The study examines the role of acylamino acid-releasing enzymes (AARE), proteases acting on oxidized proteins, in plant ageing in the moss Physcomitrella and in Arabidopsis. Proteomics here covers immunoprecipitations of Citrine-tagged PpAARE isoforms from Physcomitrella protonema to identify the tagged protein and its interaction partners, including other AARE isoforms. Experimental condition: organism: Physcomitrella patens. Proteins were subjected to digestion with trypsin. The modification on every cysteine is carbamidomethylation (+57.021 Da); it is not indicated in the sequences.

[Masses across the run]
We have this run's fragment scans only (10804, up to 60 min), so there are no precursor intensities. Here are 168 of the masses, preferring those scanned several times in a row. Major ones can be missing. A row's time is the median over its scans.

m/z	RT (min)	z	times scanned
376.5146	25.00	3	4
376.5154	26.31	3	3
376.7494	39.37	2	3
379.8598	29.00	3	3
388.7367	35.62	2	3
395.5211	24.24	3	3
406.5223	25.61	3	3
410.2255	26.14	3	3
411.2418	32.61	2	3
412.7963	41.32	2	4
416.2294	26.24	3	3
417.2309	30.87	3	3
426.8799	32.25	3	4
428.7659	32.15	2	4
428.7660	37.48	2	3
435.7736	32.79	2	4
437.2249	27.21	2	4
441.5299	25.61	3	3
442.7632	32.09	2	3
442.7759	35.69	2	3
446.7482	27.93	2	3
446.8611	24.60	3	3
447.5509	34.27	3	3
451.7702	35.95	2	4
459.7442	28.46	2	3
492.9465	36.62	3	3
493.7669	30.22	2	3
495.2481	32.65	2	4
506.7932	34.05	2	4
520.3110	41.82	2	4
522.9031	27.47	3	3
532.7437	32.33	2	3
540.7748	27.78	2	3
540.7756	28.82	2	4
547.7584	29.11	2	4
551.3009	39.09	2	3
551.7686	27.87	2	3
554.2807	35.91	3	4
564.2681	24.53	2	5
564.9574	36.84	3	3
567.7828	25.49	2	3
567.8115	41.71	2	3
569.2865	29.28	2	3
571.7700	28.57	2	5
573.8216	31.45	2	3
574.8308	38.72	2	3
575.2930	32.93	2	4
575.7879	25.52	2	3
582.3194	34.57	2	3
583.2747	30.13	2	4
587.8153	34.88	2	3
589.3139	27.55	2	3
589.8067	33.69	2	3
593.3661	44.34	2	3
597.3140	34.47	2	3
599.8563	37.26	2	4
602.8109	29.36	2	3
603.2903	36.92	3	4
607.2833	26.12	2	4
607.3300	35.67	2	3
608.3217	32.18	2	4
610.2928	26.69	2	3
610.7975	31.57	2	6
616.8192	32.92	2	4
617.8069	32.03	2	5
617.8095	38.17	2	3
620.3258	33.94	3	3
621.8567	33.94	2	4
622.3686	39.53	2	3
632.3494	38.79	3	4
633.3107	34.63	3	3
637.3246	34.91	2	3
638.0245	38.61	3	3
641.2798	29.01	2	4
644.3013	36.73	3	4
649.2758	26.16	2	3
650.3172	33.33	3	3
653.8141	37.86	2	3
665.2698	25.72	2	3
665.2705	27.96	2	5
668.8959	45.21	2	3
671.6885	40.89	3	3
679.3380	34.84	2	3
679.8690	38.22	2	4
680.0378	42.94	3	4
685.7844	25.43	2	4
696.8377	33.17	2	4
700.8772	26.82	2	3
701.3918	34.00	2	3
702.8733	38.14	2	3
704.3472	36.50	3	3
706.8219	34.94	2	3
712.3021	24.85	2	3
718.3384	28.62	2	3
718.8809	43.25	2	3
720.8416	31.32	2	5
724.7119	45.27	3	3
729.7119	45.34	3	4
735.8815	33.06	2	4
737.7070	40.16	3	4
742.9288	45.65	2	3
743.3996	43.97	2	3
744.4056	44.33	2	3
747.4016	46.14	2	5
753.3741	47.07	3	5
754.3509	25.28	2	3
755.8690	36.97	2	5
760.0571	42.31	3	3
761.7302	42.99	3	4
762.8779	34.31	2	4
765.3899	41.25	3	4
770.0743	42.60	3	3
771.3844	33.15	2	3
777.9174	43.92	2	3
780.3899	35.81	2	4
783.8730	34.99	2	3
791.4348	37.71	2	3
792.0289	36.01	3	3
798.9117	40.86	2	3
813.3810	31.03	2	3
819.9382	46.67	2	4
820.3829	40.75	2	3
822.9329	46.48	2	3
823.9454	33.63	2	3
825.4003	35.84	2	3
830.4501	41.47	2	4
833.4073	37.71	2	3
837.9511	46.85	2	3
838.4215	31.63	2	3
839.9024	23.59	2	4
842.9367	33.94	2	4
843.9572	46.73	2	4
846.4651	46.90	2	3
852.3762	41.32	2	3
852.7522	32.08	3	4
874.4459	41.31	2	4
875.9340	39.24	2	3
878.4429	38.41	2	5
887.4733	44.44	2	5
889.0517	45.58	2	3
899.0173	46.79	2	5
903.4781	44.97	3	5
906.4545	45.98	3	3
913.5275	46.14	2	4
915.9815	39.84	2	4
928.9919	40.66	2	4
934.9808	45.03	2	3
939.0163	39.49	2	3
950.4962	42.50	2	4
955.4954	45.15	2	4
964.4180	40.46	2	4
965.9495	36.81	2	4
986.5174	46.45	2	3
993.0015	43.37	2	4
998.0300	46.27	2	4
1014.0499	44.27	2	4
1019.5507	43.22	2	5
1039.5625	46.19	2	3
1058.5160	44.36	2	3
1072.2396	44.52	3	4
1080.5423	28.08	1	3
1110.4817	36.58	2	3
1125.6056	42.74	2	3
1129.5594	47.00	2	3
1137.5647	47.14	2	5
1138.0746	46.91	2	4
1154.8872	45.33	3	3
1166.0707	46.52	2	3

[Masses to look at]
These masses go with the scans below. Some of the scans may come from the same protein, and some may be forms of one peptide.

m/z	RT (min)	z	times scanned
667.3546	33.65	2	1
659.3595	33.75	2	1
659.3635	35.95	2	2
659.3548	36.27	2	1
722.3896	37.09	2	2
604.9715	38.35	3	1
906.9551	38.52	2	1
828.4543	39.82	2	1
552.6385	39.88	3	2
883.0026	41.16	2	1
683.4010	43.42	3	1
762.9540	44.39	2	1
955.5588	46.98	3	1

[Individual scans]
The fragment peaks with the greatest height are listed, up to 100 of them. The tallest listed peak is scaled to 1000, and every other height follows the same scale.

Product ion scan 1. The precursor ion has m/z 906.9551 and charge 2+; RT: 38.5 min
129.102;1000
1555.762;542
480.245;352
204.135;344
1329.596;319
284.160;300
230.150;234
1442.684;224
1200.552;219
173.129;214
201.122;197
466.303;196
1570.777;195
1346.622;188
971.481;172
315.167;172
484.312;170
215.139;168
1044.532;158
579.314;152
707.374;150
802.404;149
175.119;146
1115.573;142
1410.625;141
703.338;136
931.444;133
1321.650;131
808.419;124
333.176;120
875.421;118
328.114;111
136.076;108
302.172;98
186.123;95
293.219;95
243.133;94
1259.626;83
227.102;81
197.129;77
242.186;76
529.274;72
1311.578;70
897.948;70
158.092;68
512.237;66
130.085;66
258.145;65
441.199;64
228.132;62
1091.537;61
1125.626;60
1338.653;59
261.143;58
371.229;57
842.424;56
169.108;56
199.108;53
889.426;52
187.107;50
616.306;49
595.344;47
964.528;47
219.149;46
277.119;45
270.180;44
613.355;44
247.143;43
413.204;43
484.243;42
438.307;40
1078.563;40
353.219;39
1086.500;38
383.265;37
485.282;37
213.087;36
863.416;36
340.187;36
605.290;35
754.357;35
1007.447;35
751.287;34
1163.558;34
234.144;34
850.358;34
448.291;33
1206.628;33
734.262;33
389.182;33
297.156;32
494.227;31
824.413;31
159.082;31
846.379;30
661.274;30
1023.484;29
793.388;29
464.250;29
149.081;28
Peak labels: 204.135 [y2], 333.176 [y3], 480.245 [y4], 579.314 [y5], 707.374 [y7], 808.419 [y8], 971.481 [y9], 1086.500 [y10], 1200.552 [y11], 1329.596 [y12], 1442.684 [y13], 1570.777 [y14], 243.133 [b2], 371.229 [b3], 484.312 [b4], 613.355 [b5], 842.424 [b7], 1163.558 [b10], 129.102 [y1-H2O], 130.085 [y1-NH3], 186.123 [y2-H2O], 187.107 [y2-NH3], 315.167 [y3-H2O], 1311.578 [y12-H2O], 353.219 [b3-H2O], 466.303 [b4-H2O], 595.344 [b5-H2O], 824.413 [b7-H2O], 215.139 [a2], 897.948 [parent-H2O 2+], 228.132 [GAV internal], 136.076 [imm Y]
Putative peptide: ELKLENDYTGAVFEGK - 99%
From: Large ribosomal subunit protein uL10c (LOC112286105, A9TBU0, Physcomitrium patens)

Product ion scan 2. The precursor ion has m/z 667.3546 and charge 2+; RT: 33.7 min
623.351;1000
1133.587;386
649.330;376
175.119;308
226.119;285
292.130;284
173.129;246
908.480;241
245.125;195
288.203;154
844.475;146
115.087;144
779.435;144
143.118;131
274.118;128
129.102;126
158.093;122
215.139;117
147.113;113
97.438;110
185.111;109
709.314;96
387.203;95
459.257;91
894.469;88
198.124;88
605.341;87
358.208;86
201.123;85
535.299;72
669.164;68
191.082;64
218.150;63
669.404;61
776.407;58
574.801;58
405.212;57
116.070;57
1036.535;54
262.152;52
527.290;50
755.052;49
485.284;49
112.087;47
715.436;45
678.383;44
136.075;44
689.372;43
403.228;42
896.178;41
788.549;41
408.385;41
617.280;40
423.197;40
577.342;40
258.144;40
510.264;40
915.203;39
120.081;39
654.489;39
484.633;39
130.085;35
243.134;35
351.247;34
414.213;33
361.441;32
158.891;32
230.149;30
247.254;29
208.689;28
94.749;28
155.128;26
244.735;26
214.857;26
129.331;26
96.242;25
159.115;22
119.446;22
Peak labels: 147.113 [y1], 218.150 [y2], 577.342 [y5], 678.383 [y6], 779.435 [y7], 908.480 [y8], 1036.535 [y9], 1133.587 [y10], 201.123 [b2], 129.102 [y1-H2O], 130.085 [y1-NH3], 715.436 [y7-CH4SO], 844.475 [y8-CH4SO], 173.129 [a2]
Putative peptide: SLPQETTLM(ox)VAK - 99%
From: Large ribosomal subunit protein uL10c (LOC112286105, A9TBU0, Physcomitrium patens)

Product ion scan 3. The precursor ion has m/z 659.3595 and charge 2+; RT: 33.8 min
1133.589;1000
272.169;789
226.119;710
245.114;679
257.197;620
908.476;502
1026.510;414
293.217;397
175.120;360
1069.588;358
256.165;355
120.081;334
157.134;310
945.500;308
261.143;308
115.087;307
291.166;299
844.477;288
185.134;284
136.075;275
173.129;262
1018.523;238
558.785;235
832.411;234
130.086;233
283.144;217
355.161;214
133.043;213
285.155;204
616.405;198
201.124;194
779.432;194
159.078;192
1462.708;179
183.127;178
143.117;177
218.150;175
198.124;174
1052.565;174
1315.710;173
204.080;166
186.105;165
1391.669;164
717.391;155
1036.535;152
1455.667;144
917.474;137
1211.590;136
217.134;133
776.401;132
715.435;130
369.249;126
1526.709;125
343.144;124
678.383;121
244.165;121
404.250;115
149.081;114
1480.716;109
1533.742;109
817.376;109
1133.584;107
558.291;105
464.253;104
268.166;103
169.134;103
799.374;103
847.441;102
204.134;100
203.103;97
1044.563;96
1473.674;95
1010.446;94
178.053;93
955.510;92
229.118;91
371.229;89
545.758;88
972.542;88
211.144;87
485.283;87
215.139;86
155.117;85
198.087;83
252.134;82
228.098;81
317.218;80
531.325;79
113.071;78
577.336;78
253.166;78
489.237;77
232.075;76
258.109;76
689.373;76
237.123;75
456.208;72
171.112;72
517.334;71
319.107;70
Peak labels: 218.150 [y2], 317.218 [y3], 464.253 [y4], 577.336 [y5], 678.383 [y6], 779.432 [y7], 908.476 [y8], 1036.535 [y9], 1133.589 [y10], 130.086 [y1-NH3], 201.124 [y2-NH3], 715.435 [y7-CH4SO], 844.477 [y8-CH4SO], 972.542 [y9-CH4SO], 1018.523 [y9-H2O], 1069.588 [y10-CH4SO], 558.291 [y10-H2O 2+], 558.785 [y10-NH3 2+], 157.134 [a2]
Putative peptide: ALPQETTLM(ox)VAK - 99%
From: a variant or close relative of Large ribosomal subunit protein uL10c (LOC112286105, A9TBU0, Physcomitrium patens)

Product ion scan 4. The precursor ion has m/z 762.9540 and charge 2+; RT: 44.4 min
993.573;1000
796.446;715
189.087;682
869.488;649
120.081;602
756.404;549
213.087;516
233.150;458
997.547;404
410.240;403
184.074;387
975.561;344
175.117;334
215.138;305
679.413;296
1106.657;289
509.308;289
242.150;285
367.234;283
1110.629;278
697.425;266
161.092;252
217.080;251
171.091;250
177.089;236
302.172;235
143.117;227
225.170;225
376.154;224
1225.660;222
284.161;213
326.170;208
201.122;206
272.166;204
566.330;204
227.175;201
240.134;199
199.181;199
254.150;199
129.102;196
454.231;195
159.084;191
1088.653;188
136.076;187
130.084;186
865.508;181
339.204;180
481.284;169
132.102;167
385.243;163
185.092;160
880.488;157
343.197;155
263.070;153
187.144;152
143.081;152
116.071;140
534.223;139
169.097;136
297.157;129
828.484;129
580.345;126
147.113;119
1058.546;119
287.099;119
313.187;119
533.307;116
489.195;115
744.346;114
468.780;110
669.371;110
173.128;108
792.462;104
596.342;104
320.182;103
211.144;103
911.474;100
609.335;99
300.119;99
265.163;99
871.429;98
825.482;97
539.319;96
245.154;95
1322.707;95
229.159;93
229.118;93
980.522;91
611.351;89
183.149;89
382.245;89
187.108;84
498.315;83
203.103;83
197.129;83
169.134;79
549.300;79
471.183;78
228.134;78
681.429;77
Peak labels: 132.102 [y1], 233.150 [y2], 320.182 [y3], 828.484 [y9], 227.175 [b2], 385.243 [b4], 697.425 [b7], 865.508 [b9], 993.573 [b11], 1106.657 [b12], 215.138 [y2-H2O], 302.172 [y3-H2O], 367.234 [b4-H2O], 679.413 [b7-H2O], 975.561 [b11-H2O], 1088.653 [b12-H2O], 199.181 [a2], 240.134 [APA internal], 242.150 [AGL internal], 297.157 [QAP internal], 313.187 [IQA internal], 343.197 [TIQ internal], 410.240 [IQAP internal], 509.308 [PAAGLV internal]
Putative peptide: LLGTIQAPAAGLVSTL - 99%
From: Large ribosomal subunit protein uL10c (LOC112286105, A9TBU0, Physcomitrium patens)

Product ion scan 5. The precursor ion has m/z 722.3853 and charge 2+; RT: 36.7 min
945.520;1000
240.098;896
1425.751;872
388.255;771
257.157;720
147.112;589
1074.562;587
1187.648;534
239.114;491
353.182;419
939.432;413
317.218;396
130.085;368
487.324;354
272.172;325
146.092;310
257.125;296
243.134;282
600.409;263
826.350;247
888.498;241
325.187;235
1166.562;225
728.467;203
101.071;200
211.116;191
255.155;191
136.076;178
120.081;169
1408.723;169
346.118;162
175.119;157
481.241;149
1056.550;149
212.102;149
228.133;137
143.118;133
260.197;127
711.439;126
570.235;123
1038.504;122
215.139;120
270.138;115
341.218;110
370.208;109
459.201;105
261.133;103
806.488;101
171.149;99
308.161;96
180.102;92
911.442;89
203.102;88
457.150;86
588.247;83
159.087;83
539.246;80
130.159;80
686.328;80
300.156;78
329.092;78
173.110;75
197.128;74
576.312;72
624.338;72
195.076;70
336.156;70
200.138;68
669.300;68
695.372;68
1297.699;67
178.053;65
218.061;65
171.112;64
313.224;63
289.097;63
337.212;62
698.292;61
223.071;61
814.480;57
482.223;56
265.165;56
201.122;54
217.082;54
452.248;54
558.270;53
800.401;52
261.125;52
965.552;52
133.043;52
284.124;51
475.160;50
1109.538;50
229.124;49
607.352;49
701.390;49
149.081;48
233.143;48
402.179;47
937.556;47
Peak labels: 147.112 [y1], 260.197 [y2], 317.218 [y3], 388.255 [y4], 487.324 [y5], 600.409 [y6], 728.467 [y7], 888.498 [y8], 945.520 [y9], 1074.562 [y10], 1187.648 [y11], 257.125 [b2], 370.208 [b3], 130.085 [y1-NH3], 711.439 [y7-NH3], 1056.550 [y10-H2O], 1297.699 [y12-H2O], 239.114 [b2-H2O], 240.098 [b2-NH3], 353.182 [b3-NH3], 481.241 [b4-H2O], 482.223 [b4-NH3], 539.246 [b5-NH3], 698.292 [b6-H2O], 826.350 [b7-H2O], 939.432 [b8-H2O], 1038.504 [b9-H2O], 1109.538 [b10-H2O], 1166.562 [b11-H2O], 101.071 [a1], 143.118 [VA-CO internal], 171.112 [VA internal], 215.139 [LE-CO internal], 218.061 [GC internal], 228.133 [VAG internal], 243.134 [LE internal], 289.097 [CQ internal], 300.156 [LEG internal], 341.218 [QLV internal], 346.118 [GCQ internal], 402.179 [CQL internal], 459.201 [GCQL internal], 475.160 [EGCQ internal], 133.043 [imm C(cam)]
Putative peptide: QQLEGCQLVAGIK - 99%
From: Large ribosomal subunit protein uL10c (LOC112286105, A9TBU0, Physcomitrium patens)

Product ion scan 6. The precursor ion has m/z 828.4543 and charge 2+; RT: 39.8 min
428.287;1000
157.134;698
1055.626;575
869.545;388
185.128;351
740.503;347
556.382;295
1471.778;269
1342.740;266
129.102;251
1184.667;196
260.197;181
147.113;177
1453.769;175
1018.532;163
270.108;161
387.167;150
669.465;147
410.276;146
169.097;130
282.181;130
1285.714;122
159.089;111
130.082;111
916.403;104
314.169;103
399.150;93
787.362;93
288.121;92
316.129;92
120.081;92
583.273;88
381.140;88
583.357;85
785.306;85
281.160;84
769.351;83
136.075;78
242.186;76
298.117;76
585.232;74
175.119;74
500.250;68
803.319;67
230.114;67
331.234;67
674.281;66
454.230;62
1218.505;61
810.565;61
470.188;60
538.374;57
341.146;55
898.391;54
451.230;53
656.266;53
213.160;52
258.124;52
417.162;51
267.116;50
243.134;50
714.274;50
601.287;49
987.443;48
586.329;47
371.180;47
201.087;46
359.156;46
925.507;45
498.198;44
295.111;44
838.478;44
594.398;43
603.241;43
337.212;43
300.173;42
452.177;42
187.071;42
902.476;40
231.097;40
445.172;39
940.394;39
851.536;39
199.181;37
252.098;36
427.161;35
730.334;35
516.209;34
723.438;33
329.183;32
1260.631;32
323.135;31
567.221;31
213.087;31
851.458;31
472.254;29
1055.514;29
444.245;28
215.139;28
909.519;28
Peak labels: 147.113 [y1], 260.197 [y2], 331.234 [y3], 428.287 [y4], 556.382 [y5], 669.465 [y6], 740.503 [y7], 869.545 [y8], 1055.626 [y9], 1184.667 [y10], 1285.714 [y11], 1342.740 [y12], 1471.778 [y13], 185.128 [b2], 314.169 [b3], 601.287 [b6], 787.362 [b7], 916.403 [b8], 987.443 [b9], 129.102 [y1-H2O], 242.186 [y2-H2O], 410.276 [y4-H2O], 851.536 [y8-H2O], 1453.769 [y13-H2O], 454.230 [b5-H2O], 583.273 [b6-H2O], 769.351 [b7-H2O], 898.391 [b8-H2O], 157.134 [a2], 169.097 [PA internal], 187.071 [EG internal], 201.087 [EA internal], 213.087 [TE-H2O internal], 215.139 [IE-CO internal], 231.097 [TE internal], 243.134 [IE internal], 270.108 [EGT-H2O internal], 282.181 [PAL internal], 288.121 [EGT internal], 298.117 [EW-H2O internal], 316.129 [EW internal], 387.167 [WEA internal], 417.162 [EGTE internal], 427.161 [EWE-H2O internal], 445.172 [EWE internal], 500.250 [WEAL internal], 516.209 [EWEA internal], 159.089 [imm W]
Putative peptide: AIEGTEWEALKPALK - 99%
From: Large ribosomal subunit protein uL10c (LOC112286105, A9TBU0, Physcomitrium patens)

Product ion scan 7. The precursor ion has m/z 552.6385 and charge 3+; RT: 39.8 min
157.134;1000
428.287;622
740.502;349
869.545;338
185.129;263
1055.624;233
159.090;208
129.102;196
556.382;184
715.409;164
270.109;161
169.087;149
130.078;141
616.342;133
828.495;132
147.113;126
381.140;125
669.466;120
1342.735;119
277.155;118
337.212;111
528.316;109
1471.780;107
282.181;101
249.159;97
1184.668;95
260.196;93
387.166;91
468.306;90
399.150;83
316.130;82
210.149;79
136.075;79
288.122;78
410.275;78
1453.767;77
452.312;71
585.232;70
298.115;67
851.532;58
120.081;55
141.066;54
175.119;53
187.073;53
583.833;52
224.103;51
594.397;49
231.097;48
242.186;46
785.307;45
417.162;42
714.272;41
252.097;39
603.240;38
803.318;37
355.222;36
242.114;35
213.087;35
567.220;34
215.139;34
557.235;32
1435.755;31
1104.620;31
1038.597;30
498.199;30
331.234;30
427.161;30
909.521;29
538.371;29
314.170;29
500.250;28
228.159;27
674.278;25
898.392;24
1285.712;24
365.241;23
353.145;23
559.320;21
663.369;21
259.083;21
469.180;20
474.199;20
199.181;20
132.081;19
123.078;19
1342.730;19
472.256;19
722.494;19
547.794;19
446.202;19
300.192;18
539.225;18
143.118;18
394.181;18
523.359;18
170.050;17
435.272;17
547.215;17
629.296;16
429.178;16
Same neutral mass as scan 6, at another charge and at about the same time. The peaks in common include that scan's y6, y7, y8, y9, y10, y11, y12 and y13.
Peak labels: 147.113 [y1], 260.196 [y2], 331.234 [y3], 428.287 [y4], 556.382 [y5], 669.466 [y6], 740.502 [y7], 869.545 [y8], 435.272 [y8 2+], 1055.624 [y9], 528.316 [y9 2+], 1184.668 [y10], 1285.712 [y11], 1342.735 [y12], 1471.780 [y13], 185.129 [b2], 314.170 [b3], 129.102 [y1-H2O], 242.186 [y2-H2O], 410.275 [y4-H2O], 851.532 [y8-H2O], 1038.597 [y9-NH3], 583.833 [y10-H2O 2+], 1453.767 [y13-H2O], 898.392 [b8-H2O], 157.134 [a2], 187.073 [EG internal], 213.087 [TE-H2O internal], 231.097 [TE internal], 282.181 [PAL internal], 316.130 [EW internal], 387.166 [WEA internal], 417.162 [EGTE internal], 474.199 [GTEW internal], 500.250 [WEAL internal], 159.090 [imm W]
Putative peptide: AIEGTEWEALKPALK - 99%
From: Large ribosomal subunit protein uL10c (LOC112286105, A9TBU0, Physcomitrium patens)
Probable second peptide in the scan: IYIVGGLVDR (2+, m/z 552.83): 175.119 [y1], 277.155 [b2], 559.320 [y5], 616.342 [y6], 715.409 [y7], 828.495 [y8]

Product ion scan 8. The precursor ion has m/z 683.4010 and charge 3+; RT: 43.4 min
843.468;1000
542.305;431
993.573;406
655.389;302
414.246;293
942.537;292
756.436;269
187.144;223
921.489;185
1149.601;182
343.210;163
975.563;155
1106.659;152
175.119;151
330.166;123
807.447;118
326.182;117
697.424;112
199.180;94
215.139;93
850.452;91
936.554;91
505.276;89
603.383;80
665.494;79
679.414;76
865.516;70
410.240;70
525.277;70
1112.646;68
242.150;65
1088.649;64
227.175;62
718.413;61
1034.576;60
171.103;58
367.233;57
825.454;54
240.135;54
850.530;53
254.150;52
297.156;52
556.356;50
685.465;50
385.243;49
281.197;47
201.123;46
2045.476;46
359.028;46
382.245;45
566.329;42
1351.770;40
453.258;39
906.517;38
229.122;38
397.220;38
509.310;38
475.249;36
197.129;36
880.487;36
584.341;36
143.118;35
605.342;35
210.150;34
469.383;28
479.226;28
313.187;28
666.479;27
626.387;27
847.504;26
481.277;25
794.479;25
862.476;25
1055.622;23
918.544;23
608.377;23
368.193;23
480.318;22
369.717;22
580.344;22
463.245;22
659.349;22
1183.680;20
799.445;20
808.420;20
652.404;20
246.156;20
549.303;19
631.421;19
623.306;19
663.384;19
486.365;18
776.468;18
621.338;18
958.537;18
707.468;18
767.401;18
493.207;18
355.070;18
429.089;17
Relative to scan 4, the neutral mass is about 523.29 Da heavier. Shared peaks include that scan's b2, b4, b7, b9, b11 and b12. Shifted by that mass: scan 4's y1 to 655.389 (y6 here), y2 to 756.436 (y7 here), y3 to 843.468 (y8 here), y9 to 1351.770 (y14 here).
Peak labels: 175.119 [y1], 246.156 [y2], 343.210 [y3], 414.246 [y4], 542.305 [y5], 655.389 [y6], 756.436 [y7], 843.468 [y8], 942.537 [y9], 1055.622 [y10], 1112.646 [y11], 1183.680 [y12], 1351.770 [y14], 227.175 [b2], 385.243 [b4], 626.387 [b6], 697.424 [b7], 794.479 [b8], 865.516 [b9], 936.554 [b10], 993.573 [b11], 1106.659 [b12], 326.182 [y3-NH3], 397.220 [y4-NH3], 525.277 [y5-NH3], 369.717 [y7-H2O 2+], 825.454 [y8-H2O], 367.233 [b4-H2O], 480.318 [b5-H2O], 608.377 [b6-H2O], 679.414 [b7-H2O], 776.468 [b8-H2O], 847.504 [b9-H2O], 918.544 [b10-H2O], 975.563 [b11-H2O], 1088.649 [b12-H2O], 199.180 [a2], 187.144 [TI-CO internal], 197.129 [TI-H2O internal], 215.139 [TI internal], 240.135 [APA internal], 242.150 [IQ internal], 297.156 [QAP internal], 313.187 [IQA internal], 368.193 [QAPA internal], 410.240 [IQAP internal], 509.310 [PAAGLV internal]
Putative peptide: LLGTIQAPAAGLVSTLQAPAR - 99%
From: Large ribosomal subunit protein uL10c (LOC112286105, A9TBU0, Physcomitrium patens)

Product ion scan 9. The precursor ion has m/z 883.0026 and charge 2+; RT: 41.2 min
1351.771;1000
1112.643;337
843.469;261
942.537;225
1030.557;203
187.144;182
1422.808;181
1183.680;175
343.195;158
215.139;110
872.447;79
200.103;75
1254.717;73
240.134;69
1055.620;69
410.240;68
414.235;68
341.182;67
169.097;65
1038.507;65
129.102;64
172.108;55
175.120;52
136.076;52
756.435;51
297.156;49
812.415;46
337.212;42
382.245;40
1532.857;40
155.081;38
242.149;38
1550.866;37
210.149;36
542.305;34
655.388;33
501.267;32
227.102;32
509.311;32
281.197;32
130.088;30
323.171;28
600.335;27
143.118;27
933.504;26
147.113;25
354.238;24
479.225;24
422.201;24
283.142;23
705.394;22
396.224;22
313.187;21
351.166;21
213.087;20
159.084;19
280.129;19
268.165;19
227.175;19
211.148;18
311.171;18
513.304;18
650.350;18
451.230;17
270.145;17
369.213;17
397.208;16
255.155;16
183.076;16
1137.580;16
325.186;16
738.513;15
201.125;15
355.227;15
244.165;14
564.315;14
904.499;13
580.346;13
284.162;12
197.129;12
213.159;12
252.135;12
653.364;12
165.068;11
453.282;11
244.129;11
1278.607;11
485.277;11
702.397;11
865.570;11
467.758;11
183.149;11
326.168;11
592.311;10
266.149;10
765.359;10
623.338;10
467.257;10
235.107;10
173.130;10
Relative to scan 8, the neutral mass is about 283.19 Da lighter. Recurring here: that scan's y5, y6, y7, y8, y9, y10, y11 and y12. Moved by the same mass: that scan's b6 to 343.195 (b3 here), b7 to 414.235 (b4 here), b10 to 653.364 (b7 here).
Peak labels: 175.120 [y1], 542.305 [y5], 655.388 [y6], 756.435 [y7], 843.469 [y8], 942.537 [y9], 1055.620 [y10], 1112.643 [y11], 1183.680 [y12], 1254.717 [y13], 1550.866 [y16], 215.139 [b2], 343.195 [b3], 414.235 [b4], 653.364 [b7], 1351.771 [b14], 1422.808 [b15], 1532.857 [y16-H2O], 197.129 [b2-H2O], 325.186 [b3-H2O], 326.168 [b3-NH3], 396.224 [b4-H2O], 397.208 [b4-NH3], 564.315 [b6-H2O], 187.144 [a2], 169.097 [AP internal], 172.108 [QA-CO internal], 200.103 [QA internal], 213.159 [LV internal], 240.134 [APA internal], 242.149 [IQ internal], 297.156 [QAP internal], 311.171 [APAA internal], 313.187 [IQA internal], 410.240 [IQAP internal], 509.311 [PAAGLV internal]
Putative peptide: TIQAPAAGLVSTLQAPAR - 99%
From: Large ribosomal subunit protein uL10c (LOC112286105, A9TBU0, Physcomitrium patens)

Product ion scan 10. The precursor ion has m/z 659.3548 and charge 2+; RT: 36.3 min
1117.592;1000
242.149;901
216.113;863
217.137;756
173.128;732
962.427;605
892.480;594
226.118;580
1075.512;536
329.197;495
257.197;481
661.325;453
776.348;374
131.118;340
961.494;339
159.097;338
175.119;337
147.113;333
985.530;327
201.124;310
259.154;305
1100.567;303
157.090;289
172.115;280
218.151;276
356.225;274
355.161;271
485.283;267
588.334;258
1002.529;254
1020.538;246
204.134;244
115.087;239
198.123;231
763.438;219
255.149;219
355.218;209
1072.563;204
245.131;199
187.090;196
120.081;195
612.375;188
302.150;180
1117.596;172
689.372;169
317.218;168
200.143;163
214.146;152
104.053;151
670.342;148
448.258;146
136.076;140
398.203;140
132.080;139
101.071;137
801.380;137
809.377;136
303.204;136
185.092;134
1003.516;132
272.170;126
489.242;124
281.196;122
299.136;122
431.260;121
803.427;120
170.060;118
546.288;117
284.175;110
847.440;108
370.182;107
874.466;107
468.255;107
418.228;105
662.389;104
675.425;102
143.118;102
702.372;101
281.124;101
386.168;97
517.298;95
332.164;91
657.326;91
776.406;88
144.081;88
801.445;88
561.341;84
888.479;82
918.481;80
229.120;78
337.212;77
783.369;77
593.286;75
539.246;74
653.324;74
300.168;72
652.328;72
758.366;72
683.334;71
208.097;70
Against scan 2, the neutral mass is about 16.00 Da lighter. Recurring here: that scan's b2, y1 and y2. Moved by the same mass: scan 2's y5 to 561.341, y6 to 662.389, y7 to 763.438, y8 to 892.480, y9 to 1020.538.
Peak labels: 147.113 [y1], 218.151 [y2], 317.218 [y3], 448.258 [y4], 561.341 [y5], 662.389 [y6], 763.438 [y7], 892.480 [y8], 1020.538 [y9], 1117.592 [y10], 201.124 [b2], 1100.567 [b10], 874.466 [y8-H2O], 1002.529 [y9-H2O], 1003.516 [y9-NH3], 173.128 [a2], 302.150 [MVA internal], 355.161 [PQE internal], 670.342 [PQETTL internal], 101.071 [imm Q], 104.053 [imm M]
Putative peptide: SLPQETTLMVAK - 99%
From: Large ribosomal subunit protein uL10c (LOC112286105, A9TBU0, Physcomitrium patens)
Probable second peptide in the scan: MISPSNVAVDVGK (2+, m/z 658.85): 204.134 [y2], 245.131 [b2], 303.204 [y3], 332.164 [b3], 418.228 [y4], 517.298 [y5], 588.334 [y6], 801.445 [y8], 888.479 [y9], 985.530 [y10], 1072.563 [y11]

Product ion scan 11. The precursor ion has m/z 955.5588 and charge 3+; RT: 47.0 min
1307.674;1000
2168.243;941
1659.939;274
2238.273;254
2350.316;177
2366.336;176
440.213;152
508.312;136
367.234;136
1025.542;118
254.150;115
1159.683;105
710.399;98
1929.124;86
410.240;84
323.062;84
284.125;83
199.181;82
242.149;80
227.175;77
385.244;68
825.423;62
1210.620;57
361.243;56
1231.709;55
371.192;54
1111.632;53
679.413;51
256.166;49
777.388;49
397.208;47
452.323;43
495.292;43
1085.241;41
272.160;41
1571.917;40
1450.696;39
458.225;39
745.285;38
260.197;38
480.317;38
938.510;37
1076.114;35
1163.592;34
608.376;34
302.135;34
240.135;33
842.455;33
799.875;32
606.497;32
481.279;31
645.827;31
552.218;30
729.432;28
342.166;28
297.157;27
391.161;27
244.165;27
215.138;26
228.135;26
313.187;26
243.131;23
Compared with scan 8, this peptide measures about 816.47 Da heavier. The peaks in common include that scan's b2 and b4. Shifted by that mass: that scan's y3 to 1159.683 (y10 here), y8 to 1659.939 (y15 here), y11 to 1929.124 (y18 here), y14 to 2168.243 (y21 here).
Peak labels: 260.197 [y2], 361.243 [y3], 508.312 [y4], 1159.683 [y10], 1659.939 [y15], 1929.124 [y18], 2168.243 [y21], 227.175 [b2], 385.244 [b4], 1076.114 [y21-NH3 2+], 1111.632 [y22-NH3 2+], 2350.316 [y23-NH3], 1231.709 [y24-H2O 2+], 367.234 [b4-H2O], 480.317 [b5-H2O], 608.376 [b6-H2O], 679.413 [b7-H2O], 199.181 [a2], 215.138 [TI internal], 240.135 [APA internal], 242.149 [IQ internal], 254.150 [LGT-H2O internal], 272.160 [LGT internal], 297.157 [QAP internal], 313.187 [IQA internal], 410.240 [IQAP internal]
Putative peptide: LLGTIQAPAAGLVSTLQAPARDLVFTLK - 90%
From: Large ribosomal subunit protein uL10c (LOC112286105, A9TBU0, Physcomitrium patens)

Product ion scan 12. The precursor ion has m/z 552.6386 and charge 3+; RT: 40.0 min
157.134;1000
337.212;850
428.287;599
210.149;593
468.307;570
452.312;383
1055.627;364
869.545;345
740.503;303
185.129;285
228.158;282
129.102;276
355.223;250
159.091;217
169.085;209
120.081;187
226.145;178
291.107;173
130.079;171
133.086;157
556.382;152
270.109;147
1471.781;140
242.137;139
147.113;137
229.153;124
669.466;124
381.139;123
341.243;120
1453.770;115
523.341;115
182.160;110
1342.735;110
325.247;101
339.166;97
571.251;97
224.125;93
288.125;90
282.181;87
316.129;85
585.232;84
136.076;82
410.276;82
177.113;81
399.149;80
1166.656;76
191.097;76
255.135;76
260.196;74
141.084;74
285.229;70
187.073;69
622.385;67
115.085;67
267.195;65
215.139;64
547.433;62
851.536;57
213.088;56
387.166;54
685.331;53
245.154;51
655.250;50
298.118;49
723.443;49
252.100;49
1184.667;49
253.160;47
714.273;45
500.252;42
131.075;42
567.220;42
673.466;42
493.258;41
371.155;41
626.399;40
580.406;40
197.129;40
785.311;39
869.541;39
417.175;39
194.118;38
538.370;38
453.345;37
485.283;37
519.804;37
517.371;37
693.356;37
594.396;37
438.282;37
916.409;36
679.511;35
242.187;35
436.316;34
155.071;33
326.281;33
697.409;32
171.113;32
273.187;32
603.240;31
Same neutral mass as scan 6, in a different charge state and at about the same time. Recurring here: that scan's y5, y6, y7, y8, y9, y10, y12 and y13.
Peak labels: 147.113 [y1], 260.196 [y2], 428.287 [y4], 556.382 [y5], 669.466 [y6], 740.503 [y7], 869.545 [y8], 1055.627 [y9], 1184.667 [y10], 1342.735 [y12], 1471.781 [y13], 185.129 [b2], 916.409 [b8], 129.102 [y1-H2O], 242.187 [y2-H2O], 410.276 [y4-H2O], 851.536 [y8-H2O], 519.804 [y9-NH3 2+], 1166.656 [y10-H2O], 1453.770 [y13-H2O], 157.134 [a2], 282.181 [PAL internal], 387.166 [WEA internal], 417.175 [TEW internal], 500.252 [WEAL internal], 159.091 [imm W]
Putative peptide: AIEGTEWEALKPALK - 99%
From: Large ribosomal subunit protein uL10c (LOC112286105, A9TBU0, Physcomitrium patens)

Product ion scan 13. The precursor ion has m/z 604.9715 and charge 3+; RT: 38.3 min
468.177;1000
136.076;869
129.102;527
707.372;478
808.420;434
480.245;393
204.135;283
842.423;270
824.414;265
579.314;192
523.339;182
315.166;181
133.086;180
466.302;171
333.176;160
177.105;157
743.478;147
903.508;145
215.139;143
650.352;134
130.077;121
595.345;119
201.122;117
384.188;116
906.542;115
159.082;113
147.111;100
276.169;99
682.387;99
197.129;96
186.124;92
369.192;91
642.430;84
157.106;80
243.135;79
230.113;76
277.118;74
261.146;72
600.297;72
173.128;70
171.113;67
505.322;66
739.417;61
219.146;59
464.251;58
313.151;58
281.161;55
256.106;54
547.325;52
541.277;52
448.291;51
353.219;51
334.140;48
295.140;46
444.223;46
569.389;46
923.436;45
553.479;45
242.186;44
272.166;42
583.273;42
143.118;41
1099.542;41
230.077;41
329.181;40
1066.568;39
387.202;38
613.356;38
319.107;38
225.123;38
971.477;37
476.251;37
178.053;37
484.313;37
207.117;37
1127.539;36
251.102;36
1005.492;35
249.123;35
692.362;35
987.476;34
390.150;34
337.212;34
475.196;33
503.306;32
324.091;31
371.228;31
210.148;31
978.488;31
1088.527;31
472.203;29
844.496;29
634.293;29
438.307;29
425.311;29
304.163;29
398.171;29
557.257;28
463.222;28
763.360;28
Same neutral mass as scan 1, in a different charge state and at about the same time. Shared peaks include scan 1's b7, y2, y3, y4, y5, y7, y8 and y9.
Peak labels: 147.111 [y1], 204.135 [y2], 333.176 [y3], 480.245 [y4], 579.314 [y5], 650.352 [y6], 707.372 [y7], 808.420 [y8], 971.477 [y9], 243.135 [b2], 371.228 [b3], 484.313 [b4], 613.356 [b5], 842.423 [b7], 1005.492 [b8], 129.102 [y1-H2O], 186.124 [y2-H2O], 315.166 [y3-H2O], 463.222 [y4-NH3], 225.123 [b2-H2O], 353.219 [b3-H2O], 466.302 [b4-H2O], 595.345 [b5-H2O], 824.414 [b7-H2O], 987.476 [b8-H2O], 1088.527 [b9-H2O], 215.139 [a2], 143.118 [AV-CO internal], 171.113 [AV internal], 230.077 [ND internal], 230.113 [TGA internal], 242.186 [LK internal], 249.123 [FE-CO internal], 277.118 [FE internal], 329.181 [TGAV internal], 334.140 [FEG internal], 472.203 [LEND internal], 136.076 [imm Y]
Putative peptide: ELKLENDYTGAVFEGK - 99%
From: Large ribosomal subunit protein uL10c (LOC112286105, A9TBU0, Physcomitrium patens)

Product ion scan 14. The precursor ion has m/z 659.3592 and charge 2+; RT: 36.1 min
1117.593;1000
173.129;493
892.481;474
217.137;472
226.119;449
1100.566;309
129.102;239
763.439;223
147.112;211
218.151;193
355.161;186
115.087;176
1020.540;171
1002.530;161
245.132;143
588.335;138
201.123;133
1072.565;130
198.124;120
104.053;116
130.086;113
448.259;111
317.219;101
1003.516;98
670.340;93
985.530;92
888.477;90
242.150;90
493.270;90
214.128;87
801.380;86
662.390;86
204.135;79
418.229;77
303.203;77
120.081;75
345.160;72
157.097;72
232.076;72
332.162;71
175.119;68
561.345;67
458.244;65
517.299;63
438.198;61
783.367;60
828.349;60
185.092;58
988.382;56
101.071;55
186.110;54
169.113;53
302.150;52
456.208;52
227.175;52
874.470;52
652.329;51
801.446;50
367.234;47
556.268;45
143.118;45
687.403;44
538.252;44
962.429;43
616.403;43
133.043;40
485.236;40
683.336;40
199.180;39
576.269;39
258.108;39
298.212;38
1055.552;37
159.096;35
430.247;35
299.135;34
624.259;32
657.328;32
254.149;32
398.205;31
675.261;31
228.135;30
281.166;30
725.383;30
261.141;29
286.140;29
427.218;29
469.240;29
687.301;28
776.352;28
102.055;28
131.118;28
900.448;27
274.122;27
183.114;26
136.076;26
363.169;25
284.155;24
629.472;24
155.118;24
Same precursor as scan 10 and at about the same time. Recurring here: scan 10's y3, y4, y5, y6, y7, y8, y9 and y10.
Peak labels: 147.112 [y1], 218.151 [y2], 317.219 [y3], 448.259 [y4], 561.345 [y5], 662.390 [y6], 763.439 [y7], 892.481 [y8], 1020.540 [y9], 1117.593 [y10], 201.123 [b2], 1100.566 [b10], 129.102 [y1-H2O], 130.086 [y1-NH3], 430.247 [y4-H2O], 874.470 [y8-H2O], 1002.530 [y9-H2O], 1003.516 [y9-NH3], 183.114 [b2-H2O], 538.252 [b5-NH3], 173.129 [a2], 198.124 [PQ-CO internal], 226.119 [PQ internal], 258.108 [QE internal], 355.161 [PQE internal], 456.208 [PQET internal], 670.340 [PQETTL internal], 101.071 [imm Q], 102.055 [imm E], 104.053 [imm M]
Putative peptide: SLPQETTLMVAK - 99%
From: Large ribosomal subunit protein uL10c (LOC112286105, A9TBU0, Physcomitrium patens)
Probable second peptide in the scan: MISPSNVAVDVGK (2+, m/z 658.85): 204.135 [y2], 245.132 [b2], 303.203 [y3], 332.162 [b3], 418.229 [y4], 517.299 [y5], 588.335 [y6], 687.403 [y7], 801.446 [y8], 888.477 [y9], 985.530 [y10], 1072.565 [y11]

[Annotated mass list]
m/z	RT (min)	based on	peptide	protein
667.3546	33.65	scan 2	SLPQETTLM(ox)VAK	Large ribosomal subunit protein uL10c (A9TBU0)
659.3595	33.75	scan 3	ALPQETTLM(ox)VAK	a variant or close relative of Large ribosomal subunit protein uL10c (A9TBU0)
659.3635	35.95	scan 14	SLPQETTLMVAK	Large ribosomal subunit protein uL10c (A9TBU0)
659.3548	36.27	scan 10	SLPQETTLMVAK	Large ribosomal subunit protein uL10c (A9TBU0)
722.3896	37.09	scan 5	QQLEGCQLVAGIK	Large ribosomal subunit protein uL10c (A9TBU0)
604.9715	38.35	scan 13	ELKLENDYTGAVFEGK	Large ribosomal subunit protein uL10c (A9TBU0)
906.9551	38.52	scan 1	ELKLENDYTGAVFEGK	Large ribosomal subunit protein uL10c (A9TBU0)
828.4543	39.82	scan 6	AIEGTEWEALKPALK	Large ribosomal subunit protein uL10c (A9TBU0)
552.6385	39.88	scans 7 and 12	AIEGTEWEALKPALK	Large ribosomal subunit protein uL10c (A9TBU0)
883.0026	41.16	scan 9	TIQAPAAGLVSTLQAPAR	Large ribosomal subunit protein uL10c (A9TBU0)
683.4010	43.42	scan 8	LLGTIQAPAAGLVSTLQAPAR	Large ribosomal subunit protein uL10c (A9TBU0)
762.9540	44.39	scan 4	LLGTIQAPAAGLVSTL	Large ribosomal subunit protein uL10c (A9TBU0)
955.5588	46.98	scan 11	LLGTIQAPAAGLVSTLQAPARDLVFTLK	Large ribosomal subunit protein uL10c (A9TBU0)

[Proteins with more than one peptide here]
- Scans 1, 2, 3, 4, 5, 6, 7, 8, 9, 10, 11, 12, 13 and 14: 9 peptides of Large ribosomal subunit protein uL10c (LOC112286105, A9TBU0, Physcomitrium patens) or of its close relatives.